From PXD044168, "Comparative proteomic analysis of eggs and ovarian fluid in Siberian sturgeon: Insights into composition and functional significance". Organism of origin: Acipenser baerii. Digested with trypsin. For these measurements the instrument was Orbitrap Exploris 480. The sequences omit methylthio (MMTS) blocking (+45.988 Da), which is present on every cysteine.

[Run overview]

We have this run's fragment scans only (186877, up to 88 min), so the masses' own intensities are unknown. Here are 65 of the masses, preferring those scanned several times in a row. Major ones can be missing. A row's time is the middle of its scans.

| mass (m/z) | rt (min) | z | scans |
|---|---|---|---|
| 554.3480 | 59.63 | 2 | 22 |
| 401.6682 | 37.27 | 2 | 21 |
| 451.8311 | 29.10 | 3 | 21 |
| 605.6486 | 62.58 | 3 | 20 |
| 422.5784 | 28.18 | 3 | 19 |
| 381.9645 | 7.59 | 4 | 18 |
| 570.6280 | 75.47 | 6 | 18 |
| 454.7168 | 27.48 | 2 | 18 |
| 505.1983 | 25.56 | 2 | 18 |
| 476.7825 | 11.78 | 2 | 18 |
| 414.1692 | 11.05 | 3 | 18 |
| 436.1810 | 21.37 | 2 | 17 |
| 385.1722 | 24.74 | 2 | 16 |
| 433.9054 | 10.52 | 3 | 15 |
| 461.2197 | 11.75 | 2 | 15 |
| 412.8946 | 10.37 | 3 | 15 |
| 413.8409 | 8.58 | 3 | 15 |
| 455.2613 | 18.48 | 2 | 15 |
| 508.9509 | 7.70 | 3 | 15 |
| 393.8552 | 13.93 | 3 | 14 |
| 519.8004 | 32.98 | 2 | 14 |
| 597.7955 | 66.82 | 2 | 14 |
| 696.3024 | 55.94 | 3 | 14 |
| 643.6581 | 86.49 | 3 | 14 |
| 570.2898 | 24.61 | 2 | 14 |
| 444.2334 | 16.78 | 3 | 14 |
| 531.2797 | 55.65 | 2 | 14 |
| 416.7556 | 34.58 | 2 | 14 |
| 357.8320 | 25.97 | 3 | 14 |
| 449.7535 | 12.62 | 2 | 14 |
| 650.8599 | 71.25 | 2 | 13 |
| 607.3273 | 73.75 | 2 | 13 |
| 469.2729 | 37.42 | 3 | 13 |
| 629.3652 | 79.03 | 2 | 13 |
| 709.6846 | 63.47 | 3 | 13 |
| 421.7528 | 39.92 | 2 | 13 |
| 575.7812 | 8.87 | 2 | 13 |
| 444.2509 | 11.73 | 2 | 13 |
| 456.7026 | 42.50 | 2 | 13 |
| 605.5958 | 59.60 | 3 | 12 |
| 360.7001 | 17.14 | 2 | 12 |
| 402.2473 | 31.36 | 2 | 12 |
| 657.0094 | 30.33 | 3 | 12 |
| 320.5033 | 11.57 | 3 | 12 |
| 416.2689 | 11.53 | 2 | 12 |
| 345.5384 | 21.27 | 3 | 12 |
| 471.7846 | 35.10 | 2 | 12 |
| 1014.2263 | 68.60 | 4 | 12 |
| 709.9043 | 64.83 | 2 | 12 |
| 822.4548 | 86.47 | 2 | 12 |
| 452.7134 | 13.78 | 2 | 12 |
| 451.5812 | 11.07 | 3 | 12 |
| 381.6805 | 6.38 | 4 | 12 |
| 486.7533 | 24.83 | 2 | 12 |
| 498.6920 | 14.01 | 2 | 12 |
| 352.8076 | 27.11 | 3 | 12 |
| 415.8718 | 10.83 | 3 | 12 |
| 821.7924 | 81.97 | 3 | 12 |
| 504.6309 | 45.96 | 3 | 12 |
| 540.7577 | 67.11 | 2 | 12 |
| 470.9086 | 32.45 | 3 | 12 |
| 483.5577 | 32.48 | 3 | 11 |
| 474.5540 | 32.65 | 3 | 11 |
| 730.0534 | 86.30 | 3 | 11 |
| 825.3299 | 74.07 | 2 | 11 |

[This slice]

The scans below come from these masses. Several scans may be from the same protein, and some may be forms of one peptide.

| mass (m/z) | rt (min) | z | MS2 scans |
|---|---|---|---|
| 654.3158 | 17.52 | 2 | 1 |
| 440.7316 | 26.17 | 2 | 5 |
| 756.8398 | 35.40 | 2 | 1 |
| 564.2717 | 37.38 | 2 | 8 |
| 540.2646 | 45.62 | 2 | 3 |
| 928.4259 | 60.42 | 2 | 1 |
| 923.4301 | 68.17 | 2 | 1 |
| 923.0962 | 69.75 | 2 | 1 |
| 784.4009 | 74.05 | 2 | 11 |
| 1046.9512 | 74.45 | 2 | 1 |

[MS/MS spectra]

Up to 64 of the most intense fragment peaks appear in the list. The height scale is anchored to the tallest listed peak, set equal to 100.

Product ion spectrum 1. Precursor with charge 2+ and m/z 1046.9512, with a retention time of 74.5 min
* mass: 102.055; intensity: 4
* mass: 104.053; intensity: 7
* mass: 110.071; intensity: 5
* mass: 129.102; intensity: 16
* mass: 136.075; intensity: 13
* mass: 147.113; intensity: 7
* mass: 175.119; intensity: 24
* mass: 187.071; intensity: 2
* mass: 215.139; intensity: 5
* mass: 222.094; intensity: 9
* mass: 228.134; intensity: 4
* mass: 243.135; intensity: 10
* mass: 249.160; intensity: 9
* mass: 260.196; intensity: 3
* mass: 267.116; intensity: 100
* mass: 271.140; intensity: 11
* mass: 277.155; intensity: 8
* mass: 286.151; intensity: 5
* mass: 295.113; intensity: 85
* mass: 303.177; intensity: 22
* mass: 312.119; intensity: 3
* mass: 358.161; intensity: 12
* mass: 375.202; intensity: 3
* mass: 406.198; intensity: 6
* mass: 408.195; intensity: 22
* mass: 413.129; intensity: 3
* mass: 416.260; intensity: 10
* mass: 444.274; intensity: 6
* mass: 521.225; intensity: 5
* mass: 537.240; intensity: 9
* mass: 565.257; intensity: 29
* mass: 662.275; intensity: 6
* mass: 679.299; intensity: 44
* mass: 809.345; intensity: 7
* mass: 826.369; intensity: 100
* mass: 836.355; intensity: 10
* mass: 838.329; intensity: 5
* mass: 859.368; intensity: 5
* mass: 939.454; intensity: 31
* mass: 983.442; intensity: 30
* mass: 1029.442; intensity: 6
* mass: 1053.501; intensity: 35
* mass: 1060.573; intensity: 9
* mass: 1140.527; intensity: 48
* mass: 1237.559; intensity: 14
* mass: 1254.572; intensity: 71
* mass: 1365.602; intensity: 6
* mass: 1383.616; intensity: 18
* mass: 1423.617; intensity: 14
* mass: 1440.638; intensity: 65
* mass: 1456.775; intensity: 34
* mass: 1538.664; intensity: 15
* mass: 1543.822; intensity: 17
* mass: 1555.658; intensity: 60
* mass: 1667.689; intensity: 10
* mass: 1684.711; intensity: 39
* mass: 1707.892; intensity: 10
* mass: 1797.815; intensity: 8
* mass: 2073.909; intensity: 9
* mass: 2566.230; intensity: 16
Hits:
* MYLEDGENSNIFNCIQR selected as M+1 (prob. 0.99)
Ions assigned:
- imm E, 102.06
- imm M, 104.05
- imm Y, 136.08
- y1, 175.12
- GE internal, 187.07
- LE-CO internal, 215.14
- NI internal, 228.13
- LE internal, 243.14
- YL-CO internal, 249.16
- a2, 267.12
- YL internal, 277.16
- y2-NH3, 286.15
- b2, 295.11
- y2, 303.18
- LED internal, 358.16
- NIF internal, 375.20
- YLE internal, 406.20
- b3, 408.20
- y3, 416.26
- YLED internal, 521.23
- b4, 537.24
- y4, 565.26
- y5-NH3, 662.28
- y5, 679.30
- y6-NH3, 809.35
- y6, 826.37
- b7, 838.33
- y7, 939.45
- y8, 1053.50
- y9, 1140.53
- y10-NH3, 1237.56
- y10, 1254.57
- y11-H2O, 1365.60
- y11, 1383.62
- y12-NH3, 1423.62
- y12, 1440.64
- y13, 1555.66
- y14-NH3, 1667.69
- y14, 1684.71

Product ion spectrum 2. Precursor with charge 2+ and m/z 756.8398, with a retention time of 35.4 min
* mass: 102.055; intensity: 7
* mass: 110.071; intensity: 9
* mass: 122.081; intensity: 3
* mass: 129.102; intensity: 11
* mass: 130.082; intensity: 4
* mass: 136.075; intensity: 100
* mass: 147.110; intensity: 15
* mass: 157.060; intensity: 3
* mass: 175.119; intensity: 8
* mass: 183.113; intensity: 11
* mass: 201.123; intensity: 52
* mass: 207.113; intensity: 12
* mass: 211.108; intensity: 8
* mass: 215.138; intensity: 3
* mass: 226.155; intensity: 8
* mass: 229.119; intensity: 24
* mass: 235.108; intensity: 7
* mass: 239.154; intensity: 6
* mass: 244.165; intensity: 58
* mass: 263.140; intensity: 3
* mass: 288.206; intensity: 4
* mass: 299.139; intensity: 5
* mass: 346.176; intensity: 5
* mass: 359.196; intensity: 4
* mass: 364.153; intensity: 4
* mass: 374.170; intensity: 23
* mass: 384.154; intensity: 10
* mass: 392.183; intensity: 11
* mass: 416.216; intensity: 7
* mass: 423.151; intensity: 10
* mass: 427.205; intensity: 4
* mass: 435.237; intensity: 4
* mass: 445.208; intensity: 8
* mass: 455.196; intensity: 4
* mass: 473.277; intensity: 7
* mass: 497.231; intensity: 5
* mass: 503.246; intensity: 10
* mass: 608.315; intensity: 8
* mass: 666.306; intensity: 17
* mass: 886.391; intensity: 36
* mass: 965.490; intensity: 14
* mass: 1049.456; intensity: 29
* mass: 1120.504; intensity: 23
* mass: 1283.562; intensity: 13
Hits:
* EVYAYGYYSGDPK selected as M+1 (prob. 0.99)
Ions assigned:
- a1, 102.06
- y1-H2O, 129.10
- imm Y, 136.08
- y1, 147.11
- a2, 201.12
- YA-CO internal, 207.11
- b2-H2O, 211.11
- y2-H2O, 226.16
- b2, 229.12
- YA internal, 235.11
- y2, 244.17
- VY internal, 263.14
- y3, 359.20
- b3-H2O, 374.17
- YGY internal, 384.15
- b3, 392.18
- y4, 416.22
- YSGD internal, 423.15
- b4-H2O, 445.21
- YAYG internal, 455.20
- y5, 503.25
- y6, 666.31
- y8, 886.39
- y9, 1049.46
- y10, 1120.50
- y11, 1283.56

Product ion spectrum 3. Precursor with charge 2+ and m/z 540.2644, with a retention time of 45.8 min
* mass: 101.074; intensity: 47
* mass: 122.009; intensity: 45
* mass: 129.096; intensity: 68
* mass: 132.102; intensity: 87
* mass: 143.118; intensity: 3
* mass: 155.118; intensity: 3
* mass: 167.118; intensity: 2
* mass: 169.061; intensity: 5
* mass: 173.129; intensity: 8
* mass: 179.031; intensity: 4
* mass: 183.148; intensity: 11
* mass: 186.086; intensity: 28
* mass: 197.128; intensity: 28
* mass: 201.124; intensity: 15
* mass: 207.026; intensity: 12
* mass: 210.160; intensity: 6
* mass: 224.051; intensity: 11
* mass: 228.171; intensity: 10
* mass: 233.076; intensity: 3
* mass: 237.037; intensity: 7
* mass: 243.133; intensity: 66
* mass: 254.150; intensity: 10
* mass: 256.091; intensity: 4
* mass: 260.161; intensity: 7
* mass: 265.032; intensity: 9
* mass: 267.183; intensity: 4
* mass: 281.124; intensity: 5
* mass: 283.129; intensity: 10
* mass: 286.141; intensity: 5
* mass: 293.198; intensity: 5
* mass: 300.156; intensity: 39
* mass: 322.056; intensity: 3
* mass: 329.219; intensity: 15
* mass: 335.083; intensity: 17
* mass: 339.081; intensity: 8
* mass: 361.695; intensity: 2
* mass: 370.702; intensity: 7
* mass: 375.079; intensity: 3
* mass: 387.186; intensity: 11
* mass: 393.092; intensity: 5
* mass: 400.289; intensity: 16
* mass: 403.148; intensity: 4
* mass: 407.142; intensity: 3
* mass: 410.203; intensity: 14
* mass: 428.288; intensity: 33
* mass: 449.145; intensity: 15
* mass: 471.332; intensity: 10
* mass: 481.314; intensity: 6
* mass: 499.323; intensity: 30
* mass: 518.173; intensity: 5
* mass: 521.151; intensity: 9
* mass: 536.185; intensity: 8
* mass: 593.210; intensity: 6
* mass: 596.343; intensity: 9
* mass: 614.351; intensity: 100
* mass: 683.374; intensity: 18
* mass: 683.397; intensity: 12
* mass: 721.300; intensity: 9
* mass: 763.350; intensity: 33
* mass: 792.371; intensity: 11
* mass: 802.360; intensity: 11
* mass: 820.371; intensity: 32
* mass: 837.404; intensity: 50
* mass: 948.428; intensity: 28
Hits:
* KVTVADCGQL (prob. 0.99)
Ions assigned:
- y1, 132.10
- VT-CO internal, 173.13
- CG-CO internal, 179.03
- GQ internal, 186.09
- VT internal, 201.12
- CG internal, 207.03
- b2-H2O, 210.16
- b2, 228.17
- DC-CO internal, 237.04
- y2-NH3, 243.13
- y2, 260.16
- DC internal, 265.03
- VAD internal, 286.14
- y3-NH3, 300.16
- b3, 329.22
- CGQ internal, 335.08
- TVAD internal, 387.19
- ADCG internal, 393.09
- a4, 400.29
- b4, 428.29
- a5, 471.33
- b5-H2O, 481.31
- b5, 499.32
- b6-H2O, 596.34
- b6, 614.35
- b7, 763.35
- a8, 792.37
- b8-H2O, 802.36
- b8, 820.37
- b9, 948.43

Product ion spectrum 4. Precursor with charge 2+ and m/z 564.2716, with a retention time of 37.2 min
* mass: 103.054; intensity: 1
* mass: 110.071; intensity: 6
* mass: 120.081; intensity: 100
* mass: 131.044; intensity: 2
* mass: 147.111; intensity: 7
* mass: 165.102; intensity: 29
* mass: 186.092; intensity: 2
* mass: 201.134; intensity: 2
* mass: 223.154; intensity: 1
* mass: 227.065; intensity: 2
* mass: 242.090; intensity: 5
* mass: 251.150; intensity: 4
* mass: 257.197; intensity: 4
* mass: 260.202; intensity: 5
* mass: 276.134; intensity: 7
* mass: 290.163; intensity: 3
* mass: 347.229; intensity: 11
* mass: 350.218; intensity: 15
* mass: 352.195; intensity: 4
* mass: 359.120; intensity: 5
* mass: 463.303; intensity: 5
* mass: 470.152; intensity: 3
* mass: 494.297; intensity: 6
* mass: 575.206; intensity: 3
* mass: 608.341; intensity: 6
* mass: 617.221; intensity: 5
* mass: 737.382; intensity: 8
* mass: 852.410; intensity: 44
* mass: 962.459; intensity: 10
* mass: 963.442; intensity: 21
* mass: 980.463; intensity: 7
Hits:
* FQDENFSLK (prob. 0.99)
Ions assigned:
- imm F, 120.08
- y1, 147.11
- b2, 276.13
- y3, 347.23
- DEN internal, 359.12
- y4, 494.30
- y5, 608.34
- b5-NH3, 617.22
- y6, 737.38
- y7, 852.41
- y8-H2O, 962.46
- y8-NH3, 963.44
- y8, 980.46

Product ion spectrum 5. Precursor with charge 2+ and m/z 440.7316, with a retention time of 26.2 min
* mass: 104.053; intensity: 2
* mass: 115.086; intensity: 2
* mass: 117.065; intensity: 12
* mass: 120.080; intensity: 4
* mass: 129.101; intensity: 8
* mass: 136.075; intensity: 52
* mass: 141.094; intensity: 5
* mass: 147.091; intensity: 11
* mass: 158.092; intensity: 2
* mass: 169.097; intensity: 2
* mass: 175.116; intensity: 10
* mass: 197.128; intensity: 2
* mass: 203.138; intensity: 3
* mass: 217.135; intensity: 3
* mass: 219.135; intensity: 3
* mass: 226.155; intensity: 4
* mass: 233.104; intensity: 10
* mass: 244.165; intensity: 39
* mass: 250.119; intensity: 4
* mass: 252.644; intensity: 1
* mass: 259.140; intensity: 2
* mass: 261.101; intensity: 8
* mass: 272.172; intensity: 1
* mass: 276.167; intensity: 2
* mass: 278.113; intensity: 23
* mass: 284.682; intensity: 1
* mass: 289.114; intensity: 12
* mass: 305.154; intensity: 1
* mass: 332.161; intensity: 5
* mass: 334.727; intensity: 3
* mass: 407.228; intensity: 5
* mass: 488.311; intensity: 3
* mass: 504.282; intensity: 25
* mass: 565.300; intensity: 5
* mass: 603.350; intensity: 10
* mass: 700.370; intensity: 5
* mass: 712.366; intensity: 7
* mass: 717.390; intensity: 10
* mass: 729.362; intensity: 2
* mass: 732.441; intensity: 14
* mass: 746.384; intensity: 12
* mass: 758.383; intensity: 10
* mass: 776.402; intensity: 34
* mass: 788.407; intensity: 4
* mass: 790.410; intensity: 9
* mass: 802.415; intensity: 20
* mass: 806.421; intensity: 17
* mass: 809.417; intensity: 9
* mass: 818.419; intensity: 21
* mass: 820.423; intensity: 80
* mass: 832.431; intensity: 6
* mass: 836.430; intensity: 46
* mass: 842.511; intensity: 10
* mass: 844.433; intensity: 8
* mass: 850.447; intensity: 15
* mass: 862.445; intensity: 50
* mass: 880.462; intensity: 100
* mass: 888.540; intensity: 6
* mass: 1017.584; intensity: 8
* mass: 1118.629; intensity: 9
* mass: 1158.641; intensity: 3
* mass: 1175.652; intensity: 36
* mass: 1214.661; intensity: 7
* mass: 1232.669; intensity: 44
Hits:
* YNVPYPK (prob. 0.95)
Ions assigned:
- y1-H2O, 129.10
- imm Y, 136.08
- y2-H2O, 226.16
- y2, 244.17
- a2, 250.12
- y4^2+, 252.64
- b2, 278.11
- y3, 407.23
- y4, 504.28
- y5, 603.35
- y6-NH3, 700.37
- y6, 717.39

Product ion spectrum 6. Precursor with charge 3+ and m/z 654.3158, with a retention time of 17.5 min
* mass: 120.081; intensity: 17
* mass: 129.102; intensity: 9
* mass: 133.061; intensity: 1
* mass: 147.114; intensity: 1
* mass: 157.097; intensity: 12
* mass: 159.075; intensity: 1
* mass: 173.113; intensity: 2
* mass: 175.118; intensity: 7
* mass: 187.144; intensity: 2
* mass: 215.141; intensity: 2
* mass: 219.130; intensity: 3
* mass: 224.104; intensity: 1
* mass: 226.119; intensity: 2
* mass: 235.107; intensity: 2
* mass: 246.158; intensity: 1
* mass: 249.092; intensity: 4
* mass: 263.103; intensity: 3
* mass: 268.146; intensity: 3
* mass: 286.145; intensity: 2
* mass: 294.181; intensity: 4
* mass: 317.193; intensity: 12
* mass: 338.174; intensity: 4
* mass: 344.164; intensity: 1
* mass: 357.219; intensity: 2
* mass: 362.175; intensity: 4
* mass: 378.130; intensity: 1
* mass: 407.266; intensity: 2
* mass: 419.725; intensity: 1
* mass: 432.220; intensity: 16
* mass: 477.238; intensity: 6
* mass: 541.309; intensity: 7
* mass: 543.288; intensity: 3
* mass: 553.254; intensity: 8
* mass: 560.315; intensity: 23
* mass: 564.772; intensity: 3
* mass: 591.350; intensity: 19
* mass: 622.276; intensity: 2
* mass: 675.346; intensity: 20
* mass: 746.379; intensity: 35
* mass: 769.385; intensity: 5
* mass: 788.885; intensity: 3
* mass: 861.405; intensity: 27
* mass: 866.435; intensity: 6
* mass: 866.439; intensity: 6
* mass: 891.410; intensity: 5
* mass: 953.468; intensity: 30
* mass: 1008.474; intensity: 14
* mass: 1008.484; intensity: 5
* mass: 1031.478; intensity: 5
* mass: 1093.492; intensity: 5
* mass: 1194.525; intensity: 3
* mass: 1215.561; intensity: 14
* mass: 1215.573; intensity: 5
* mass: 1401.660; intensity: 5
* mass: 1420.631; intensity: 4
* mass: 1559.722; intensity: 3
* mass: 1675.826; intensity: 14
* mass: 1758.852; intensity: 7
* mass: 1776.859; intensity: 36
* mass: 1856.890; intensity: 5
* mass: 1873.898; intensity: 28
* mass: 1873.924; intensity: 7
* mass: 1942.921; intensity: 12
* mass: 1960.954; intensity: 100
Hits: unassigned

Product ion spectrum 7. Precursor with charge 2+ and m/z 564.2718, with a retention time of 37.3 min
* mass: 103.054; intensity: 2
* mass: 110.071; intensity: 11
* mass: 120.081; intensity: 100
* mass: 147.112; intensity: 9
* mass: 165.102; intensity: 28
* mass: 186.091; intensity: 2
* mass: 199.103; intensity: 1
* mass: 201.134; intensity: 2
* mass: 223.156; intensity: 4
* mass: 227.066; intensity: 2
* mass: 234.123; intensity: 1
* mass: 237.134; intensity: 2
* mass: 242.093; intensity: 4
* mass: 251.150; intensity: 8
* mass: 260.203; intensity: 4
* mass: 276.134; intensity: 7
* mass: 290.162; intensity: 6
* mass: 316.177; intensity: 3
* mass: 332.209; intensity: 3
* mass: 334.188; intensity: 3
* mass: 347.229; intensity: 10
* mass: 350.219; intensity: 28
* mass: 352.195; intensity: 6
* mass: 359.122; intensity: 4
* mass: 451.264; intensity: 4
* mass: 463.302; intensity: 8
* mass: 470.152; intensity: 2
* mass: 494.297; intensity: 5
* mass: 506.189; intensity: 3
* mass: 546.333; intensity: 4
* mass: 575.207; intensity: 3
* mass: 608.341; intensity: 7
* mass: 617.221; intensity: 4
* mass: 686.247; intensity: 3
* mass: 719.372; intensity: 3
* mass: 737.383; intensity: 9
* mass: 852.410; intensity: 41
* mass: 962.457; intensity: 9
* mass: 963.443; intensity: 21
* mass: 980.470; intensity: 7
Same precursor as scan 4 and at about the same time. Shared peaks include scan 4's b2, y1, y3, y4, y5, y6, y7 and y8.
Hits:
* FQDENFSLK (prob. 0.99)
Ions assigned:
- imm F, 120.08
- y1, 147.11
- b2, 276.13
- y3, 347.23
- DEN internal, 359.12
- y4, 494.30
- DENF internal, 506.19
- y5, 608.34
- b5-NH3, 617.22
- y6-H2O, 719.37
- y6, 737.38
- y7, 852.41
- y8-H2O, 962.46
- y8-NH3, 963.44
- y8, 980.47

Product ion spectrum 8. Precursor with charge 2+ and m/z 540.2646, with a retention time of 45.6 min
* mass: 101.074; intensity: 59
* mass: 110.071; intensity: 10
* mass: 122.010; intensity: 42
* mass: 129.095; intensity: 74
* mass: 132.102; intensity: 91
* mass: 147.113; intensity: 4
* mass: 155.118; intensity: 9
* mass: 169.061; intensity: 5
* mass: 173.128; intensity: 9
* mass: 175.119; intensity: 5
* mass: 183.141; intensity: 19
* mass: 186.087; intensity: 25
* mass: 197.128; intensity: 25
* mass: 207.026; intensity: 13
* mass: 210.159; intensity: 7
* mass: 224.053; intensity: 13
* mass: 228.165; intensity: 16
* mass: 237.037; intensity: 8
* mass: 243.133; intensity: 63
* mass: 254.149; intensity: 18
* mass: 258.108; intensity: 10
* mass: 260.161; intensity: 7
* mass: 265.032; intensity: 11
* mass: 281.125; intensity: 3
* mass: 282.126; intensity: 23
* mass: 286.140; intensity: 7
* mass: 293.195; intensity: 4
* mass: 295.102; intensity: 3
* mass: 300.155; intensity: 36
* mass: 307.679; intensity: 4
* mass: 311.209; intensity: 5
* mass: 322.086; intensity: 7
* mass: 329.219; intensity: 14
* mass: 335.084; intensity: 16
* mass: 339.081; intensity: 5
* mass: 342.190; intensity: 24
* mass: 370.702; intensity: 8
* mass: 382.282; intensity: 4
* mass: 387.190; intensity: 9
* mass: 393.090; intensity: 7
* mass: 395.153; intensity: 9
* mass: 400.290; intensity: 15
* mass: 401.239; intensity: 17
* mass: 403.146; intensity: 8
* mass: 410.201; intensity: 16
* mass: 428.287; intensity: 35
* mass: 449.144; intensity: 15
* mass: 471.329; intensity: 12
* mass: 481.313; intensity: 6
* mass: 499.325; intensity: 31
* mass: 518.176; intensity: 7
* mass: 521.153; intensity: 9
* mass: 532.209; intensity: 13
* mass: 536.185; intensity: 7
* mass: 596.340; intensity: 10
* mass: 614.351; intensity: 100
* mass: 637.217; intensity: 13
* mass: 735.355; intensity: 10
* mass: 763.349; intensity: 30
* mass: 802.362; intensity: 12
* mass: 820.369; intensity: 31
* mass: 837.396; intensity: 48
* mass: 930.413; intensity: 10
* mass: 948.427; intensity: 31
Same precursor as scan 3 and at about the same time. The peaks in common include that scan's b4, b5, b6, b7, b8, b9, y1 and y2.
Hits:
* KVTVADCGQL (prob. 0.99)
Ions assigned:
- y1, 132.10
- GQ internal, 186.09
- CG internal, 207.03
- b2-H2O, 210.16
- DC-CO internal, 237.04
- y2-NH3, 243.13
- y2, 260.16
- DC internal, 265.03
- VAD internal, 286.14
- y3-NH3, 300.16
- b6^2+, 307.68
- b3-H2O, 311.21
- b3, 329.22
- CGQ internal, 335.08
- TVAD internal, 387.19
- ADCG internal, 393.09
- a4, 400.29
- b4, 428.29
- a5, 471.33
- b5-H2O, 481.31
- b5, 499.33
- b6-H2O, 596.34
- b6, 614.35
- a7, 735.36
- b7, 763.35
- b8-H2O, 802.36
- b8, 820.37
- b9-H2O, 930.41
- b9, 948.43

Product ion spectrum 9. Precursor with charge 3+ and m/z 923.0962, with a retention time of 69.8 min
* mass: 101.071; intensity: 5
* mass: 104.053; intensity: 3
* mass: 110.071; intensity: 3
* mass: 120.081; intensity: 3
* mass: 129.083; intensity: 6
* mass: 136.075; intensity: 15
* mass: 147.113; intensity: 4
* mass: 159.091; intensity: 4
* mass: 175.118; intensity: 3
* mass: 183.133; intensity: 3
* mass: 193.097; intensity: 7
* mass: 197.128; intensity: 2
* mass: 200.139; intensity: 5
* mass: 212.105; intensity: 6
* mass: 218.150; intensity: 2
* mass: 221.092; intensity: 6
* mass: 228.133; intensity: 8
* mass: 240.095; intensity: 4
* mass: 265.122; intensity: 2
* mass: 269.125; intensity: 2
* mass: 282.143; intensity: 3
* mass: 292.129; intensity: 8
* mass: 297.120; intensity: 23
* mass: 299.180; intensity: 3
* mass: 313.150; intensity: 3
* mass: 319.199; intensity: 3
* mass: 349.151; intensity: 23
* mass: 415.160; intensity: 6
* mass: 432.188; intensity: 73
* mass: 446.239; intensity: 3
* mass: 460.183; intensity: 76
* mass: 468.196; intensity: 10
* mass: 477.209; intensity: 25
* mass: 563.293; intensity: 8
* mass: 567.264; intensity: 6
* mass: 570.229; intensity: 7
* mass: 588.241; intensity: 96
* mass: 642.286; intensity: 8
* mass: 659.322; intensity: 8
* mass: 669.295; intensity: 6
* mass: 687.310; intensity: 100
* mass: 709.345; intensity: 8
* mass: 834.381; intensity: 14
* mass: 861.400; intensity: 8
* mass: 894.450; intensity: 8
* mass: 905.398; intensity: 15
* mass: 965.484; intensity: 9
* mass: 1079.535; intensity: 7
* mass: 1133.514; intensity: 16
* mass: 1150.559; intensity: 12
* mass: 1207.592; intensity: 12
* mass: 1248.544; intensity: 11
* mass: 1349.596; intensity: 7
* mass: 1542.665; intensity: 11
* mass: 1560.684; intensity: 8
Hits:
* HTGPGILSMANAGPNTN(+0.98)GSQFFVCTAK (prob. 0.98)
Ions assigned:
- imm Q, 101.07
- imm M, 104.05
- imm H, 110.07
- imm F, 120.08
- y1, 147.11
- y2-H2O, 200.14
- GPG internal, 212.11
- y2, 218.15
- GPN internal, 269.13
- PNT internal, 313.15
- y3, 319.20
- y4, 468.20
- b6, 563.29
- y5, 567.26
- y7, 861.40
- b9, 894.45
- b10, 965.48
- b11, 1079.54
- y10, 1133.51
- b12, 1150.56
- b13, 1207.59
- y11, 1248.54
- y12, 1349.60
- y14-H2O, 1542.67
- y14, 1560.68

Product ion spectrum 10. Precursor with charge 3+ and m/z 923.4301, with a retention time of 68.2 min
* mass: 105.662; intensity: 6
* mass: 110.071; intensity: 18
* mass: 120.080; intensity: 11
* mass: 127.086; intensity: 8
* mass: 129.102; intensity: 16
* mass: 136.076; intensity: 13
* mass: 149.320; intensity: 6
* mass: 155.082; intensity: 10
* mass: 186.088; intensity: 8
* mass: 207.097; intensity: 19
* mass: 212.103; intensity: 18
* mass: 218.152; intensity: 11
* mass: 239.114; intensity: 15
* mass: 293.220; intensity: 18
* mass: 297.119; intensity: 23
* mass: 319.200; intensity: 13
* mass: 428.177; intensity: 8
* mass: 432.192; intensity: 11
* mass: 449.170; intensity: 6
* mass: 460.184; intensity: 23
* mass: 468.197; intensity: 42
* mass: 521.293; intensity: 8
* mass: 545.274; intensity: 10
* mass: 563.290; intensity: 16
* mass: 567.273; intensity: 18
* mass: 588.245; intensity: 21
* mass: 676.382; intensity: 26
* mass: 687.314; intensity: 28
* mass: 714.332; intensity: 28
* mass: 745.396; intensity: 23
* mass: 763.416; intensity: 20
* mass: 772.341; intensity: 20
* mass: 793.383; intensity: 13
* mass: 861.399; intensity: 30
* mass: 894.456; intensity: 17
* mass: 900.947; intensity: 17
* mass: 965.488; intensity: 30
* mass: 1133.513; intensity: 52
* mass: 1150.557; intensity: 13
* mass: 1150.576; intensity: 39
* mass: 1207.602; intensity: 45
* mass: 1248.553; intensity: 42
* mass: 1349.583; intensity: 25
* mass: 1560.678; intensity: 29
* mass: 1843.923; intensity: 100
Hits:
* HTGPGILSMANAGPNTN(+0.98)GSQFFVCTAK selected as M+1 (prob. 0.90)
Ions assigned:
- imm H, 110.07
- imm F, 120.08
- GP-CO internal, 127.09
- y1-H2O, 129.10
- GP internal, 155.08
- AN internal, 186.09
- PN internal, 212.10
- y2, 218.15
- b2, 239.11
- y3, 319.20
- PNTN(+0.98) internal, 428.18
- b5-H2O, 432.19
- y4, 468.20
- b6-H2O, 545.27
- b6, 563.29
- y5, 567.27
- b7, 676.38
- y6, 714.33
- b8-H2O, 745.40
- b8, 763.42
- y14-NH3^2+, 772.34
- y7, 861.40
- b9, 894.46
- b10, 965.49
- y10, 1133.51
- b23^2+, 1150.56
- b12, 1150.58
- b13, 1207.60
- y11, 1248.55
- y12, 1349.58
- y14, 1560.68

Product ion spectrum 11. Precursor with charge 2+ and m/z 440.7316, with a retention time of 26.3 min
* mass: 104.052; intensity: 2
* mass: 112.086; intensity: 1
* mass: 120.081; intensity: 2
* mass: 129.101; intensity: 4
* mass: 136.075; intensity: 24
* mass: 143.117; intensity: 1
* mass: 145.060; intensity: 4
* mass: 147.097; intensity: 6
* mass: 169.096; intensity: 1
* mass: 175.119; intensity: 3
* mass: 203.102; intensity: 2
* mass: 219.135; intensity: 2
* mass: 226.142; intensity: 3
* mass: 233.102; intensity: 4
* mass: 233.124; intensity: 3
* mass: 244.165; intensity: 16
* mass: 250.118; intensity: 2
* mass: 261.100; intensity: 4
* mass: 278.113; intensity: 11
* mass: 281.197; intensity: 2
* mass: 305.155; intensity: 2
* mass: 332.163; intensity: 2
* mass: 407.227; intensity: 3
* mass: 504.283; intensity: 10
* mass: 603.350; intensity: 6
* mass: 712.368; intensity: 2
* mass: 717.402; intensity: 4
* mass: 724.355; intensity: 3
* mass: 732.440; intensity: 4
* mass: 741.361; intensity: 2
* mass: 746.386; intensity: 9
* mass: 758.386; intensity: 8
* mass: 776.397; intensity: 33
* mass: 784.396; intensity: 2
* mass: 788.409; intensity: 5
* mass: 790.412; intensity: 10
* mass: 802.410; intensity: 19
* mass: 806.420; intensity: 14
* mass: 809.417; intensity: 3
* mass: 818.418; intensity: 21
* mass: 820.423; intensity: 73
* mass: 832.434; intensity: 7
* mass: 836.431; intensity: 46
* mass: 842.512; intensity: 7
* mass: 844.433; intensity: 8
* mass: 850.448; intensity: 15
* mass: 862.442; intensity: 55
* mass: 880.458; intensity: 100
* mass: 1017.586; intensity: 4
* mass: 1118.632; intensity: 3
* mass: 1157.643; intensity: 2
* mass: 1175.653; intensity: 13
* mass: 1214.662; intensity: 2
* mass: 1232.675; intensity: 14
Same precursor as scan 5 and at about the same time. Recurring here: that scan's b2, y2, y3, y4, y5 and y6.
Hits:
* YNVPYPK (prob. 0.90)
Ions assigned:
- y1-H2O, 129.10
- imm Y, 136.08
- y2, 244.17
- a2, 250.12
- b2, 278.11
- y3, 407.23
- y4, 504.28
- y5, 603.35
- y6, 717.40
- precursor, 880.46

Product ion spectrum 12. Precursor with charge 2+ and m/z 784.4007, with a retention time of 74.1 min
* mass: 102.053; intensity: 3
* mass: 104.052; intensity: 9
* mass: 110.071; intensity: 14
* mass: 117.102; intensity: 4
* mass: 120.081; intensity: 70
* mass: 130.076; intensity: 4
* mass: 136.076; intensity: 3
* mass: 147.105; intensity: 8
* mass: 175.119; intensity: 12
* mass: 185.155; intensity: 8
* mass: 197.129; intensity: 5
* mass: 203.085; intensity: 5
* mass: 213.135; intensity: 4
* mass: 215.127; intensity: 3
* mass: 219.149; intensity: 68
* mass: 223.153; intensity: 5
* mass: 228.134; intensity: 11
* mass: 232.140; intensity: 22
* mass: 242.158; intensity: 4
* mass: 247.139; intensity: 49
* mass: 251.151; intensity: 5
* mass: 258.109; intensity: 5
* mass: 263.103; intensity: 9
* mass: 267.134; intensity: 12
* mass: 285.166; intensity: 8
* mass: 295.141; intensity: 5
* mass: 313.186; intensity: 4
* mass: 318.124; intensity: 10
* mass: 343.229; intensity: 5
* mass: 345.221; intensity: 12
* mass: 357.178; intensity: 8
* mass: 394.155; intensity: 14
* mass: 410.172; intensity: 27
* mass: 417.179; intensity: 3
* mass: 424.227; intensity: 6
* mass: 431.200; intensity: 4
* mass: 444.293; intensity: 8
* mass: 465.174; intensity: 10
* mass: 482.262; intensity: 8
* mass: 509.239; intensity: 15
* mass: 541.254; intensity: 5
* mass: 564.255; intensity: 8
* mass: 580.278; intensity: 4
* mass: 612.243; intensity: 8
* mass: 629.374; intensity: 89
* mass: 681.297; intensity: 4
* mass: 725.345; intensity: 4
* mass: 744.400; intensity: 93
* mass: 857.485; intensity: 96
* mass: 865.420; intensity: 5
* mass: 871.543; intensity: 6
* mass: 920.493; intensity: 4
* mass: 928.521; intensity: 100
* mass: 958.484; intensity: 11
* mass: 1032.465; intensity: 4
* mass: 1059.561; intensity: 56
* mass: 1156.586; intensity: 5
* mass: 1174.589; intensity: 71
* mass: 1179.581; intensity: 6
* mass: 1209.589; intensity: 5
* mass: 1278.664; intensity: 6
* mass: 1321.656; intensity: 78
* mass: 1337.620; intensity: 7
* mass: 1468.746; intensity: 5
Hits:
* VFFDMAIDGQVIGR (prob. 0.99)
Ions assigned:
- imm M, 104.05
- imm F, 120.08
- y1, 175.12
- MA internal, 203.09
- a2, 219.15
- QV internal, 228.13
- y2, 232.14
- FD internal, 263.10
- y3, 345.22
- AIDG internal, 357.18
- FFD internal, 410.17
- y4, 444.29
- b4, 509.24
- y6, 629.37
- y7, 744.40
- y8, 857.49
- y9, 928.52
- y10, 1059.56
- y11-H2O, 1156.59
- y11, 1174.59
- y12, 1321.66

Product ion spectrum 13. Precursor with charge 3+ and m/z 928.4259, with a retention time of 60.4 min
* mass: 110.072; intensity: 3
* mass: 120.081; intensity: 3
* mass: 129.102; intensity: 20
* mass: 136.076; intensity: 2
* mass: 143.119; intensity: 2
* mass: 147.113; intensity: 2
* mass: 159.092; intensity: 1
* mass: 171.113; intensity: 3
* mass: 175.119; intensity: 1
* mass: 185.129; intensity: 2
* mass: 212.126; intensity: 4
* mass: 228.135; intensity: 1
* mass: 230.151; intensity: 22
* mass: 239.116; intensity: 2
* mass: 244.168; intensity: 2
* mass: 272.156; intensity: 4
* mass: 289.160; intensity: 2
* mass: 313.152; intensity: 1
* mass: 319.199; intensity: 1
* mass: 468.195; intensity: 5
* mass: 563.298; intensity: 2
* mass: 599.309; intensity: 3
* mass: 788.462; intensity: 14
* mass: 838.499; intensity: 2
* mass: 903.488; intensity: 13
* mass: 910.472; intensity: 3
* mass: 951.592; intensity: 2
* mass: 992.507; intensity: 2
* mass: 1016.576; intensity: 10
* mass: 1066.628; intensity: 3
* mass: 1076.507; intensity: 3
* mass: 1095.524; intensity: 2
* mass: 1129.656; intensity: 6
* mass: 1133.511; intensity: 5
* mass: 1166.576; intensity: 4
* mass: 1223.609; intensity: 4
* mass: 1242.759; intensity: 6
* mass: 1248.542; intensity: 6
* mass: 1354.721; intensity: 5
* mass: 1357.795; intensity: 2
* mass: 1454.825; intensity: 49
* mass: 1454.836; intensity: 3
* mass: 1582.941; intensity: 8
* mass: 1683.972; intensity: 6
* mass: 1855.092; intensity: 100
Against scan 9, the neutral mass is about 15.99 Da heavier. Recurring here: that scan's b6, y1, y3, y4, y10 and y11. Moved by the same mass: that scan's b11 to 1095.52.
Hits:
* HTGPGILSM(+15.99)ANAGPNTN(+0.98)GSQFFVCTAK (prob. 0.90)
Ions assigned:
- imm H, 110.07
- imm F, 120.08
- y1-H2O, 129.10
- y1, 147.11
- b2, 239.12
- y3, 319.20
- y4, 468.20
- b6, 563.30
- y9, 1076.51
- b11, 1095.52
- y10, 1133.51
- b12, 1166.58
- b13, 1223.61
- y11, 1248.54

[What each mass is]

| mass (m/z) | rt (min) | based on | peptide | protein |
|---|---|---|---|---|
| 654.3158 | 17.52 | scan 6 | unlabelled | - |
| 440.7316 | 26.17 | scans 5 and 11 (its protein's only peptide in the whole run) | YNVPYPK | Glutathione S-transferase 3, mitochondrial (A0A662YT00) (rests on one peptide) |
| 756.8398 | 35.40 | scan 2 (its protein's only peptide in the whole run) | EVYAYGYYSGDPK selected as M+1 | Glutathione S-transferase 3, mitochondrial (A0A662YT00) (rests on one peptide) |
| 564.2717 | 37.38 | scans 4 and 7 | FQDENFSLK | CYPA |
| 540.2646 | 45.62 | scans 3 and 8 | KVTVADCGQL | CYPA |
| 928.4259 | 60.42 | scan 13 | HTGPGILSM(+15.99)ANAGPNTN(+0.98)GSQFFVCTAK | CYPA |
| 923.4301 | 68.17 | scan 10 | HTGPGILSMANAGPNTN(+0.98)GSQFFVCTAK selected as M+1 | CYPA |
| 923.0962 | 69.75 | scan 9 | HTGPGILSMANAGPNTN(+0.98)GSQFFVCTAK | CYPA |
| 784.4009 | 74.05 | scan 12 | VFFDMAIDGQVIGR | CYPA |
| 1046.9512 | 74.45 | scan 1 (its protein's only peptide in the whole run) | MYLEDGENSNIFNCIQR selected as M+1 | Glutathione S-transferase 3, mitochondrial (A0A662YT00) (rests on one peptide) |

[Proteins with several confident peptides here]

- Scans 1, 2, 5 and 11: 3 peptides of Glutathione S-transferase 3, mitochondrial (EOD39_11864, A0A662YT00, Acipenser ruthenus). These scans cover residues 336-359 and 398-410 of its 445 residues.
- Scans 3, 4, 7, 8, 9, 10, 12 and 13: 4 peptides of Peptidyl-prolyl cis-trans isomerase (CYPA, A0AAD8FV36, Acipenser oxyrinchus). These scans cover residues 6-19, 83-118 and 155-164 of its 164 residues.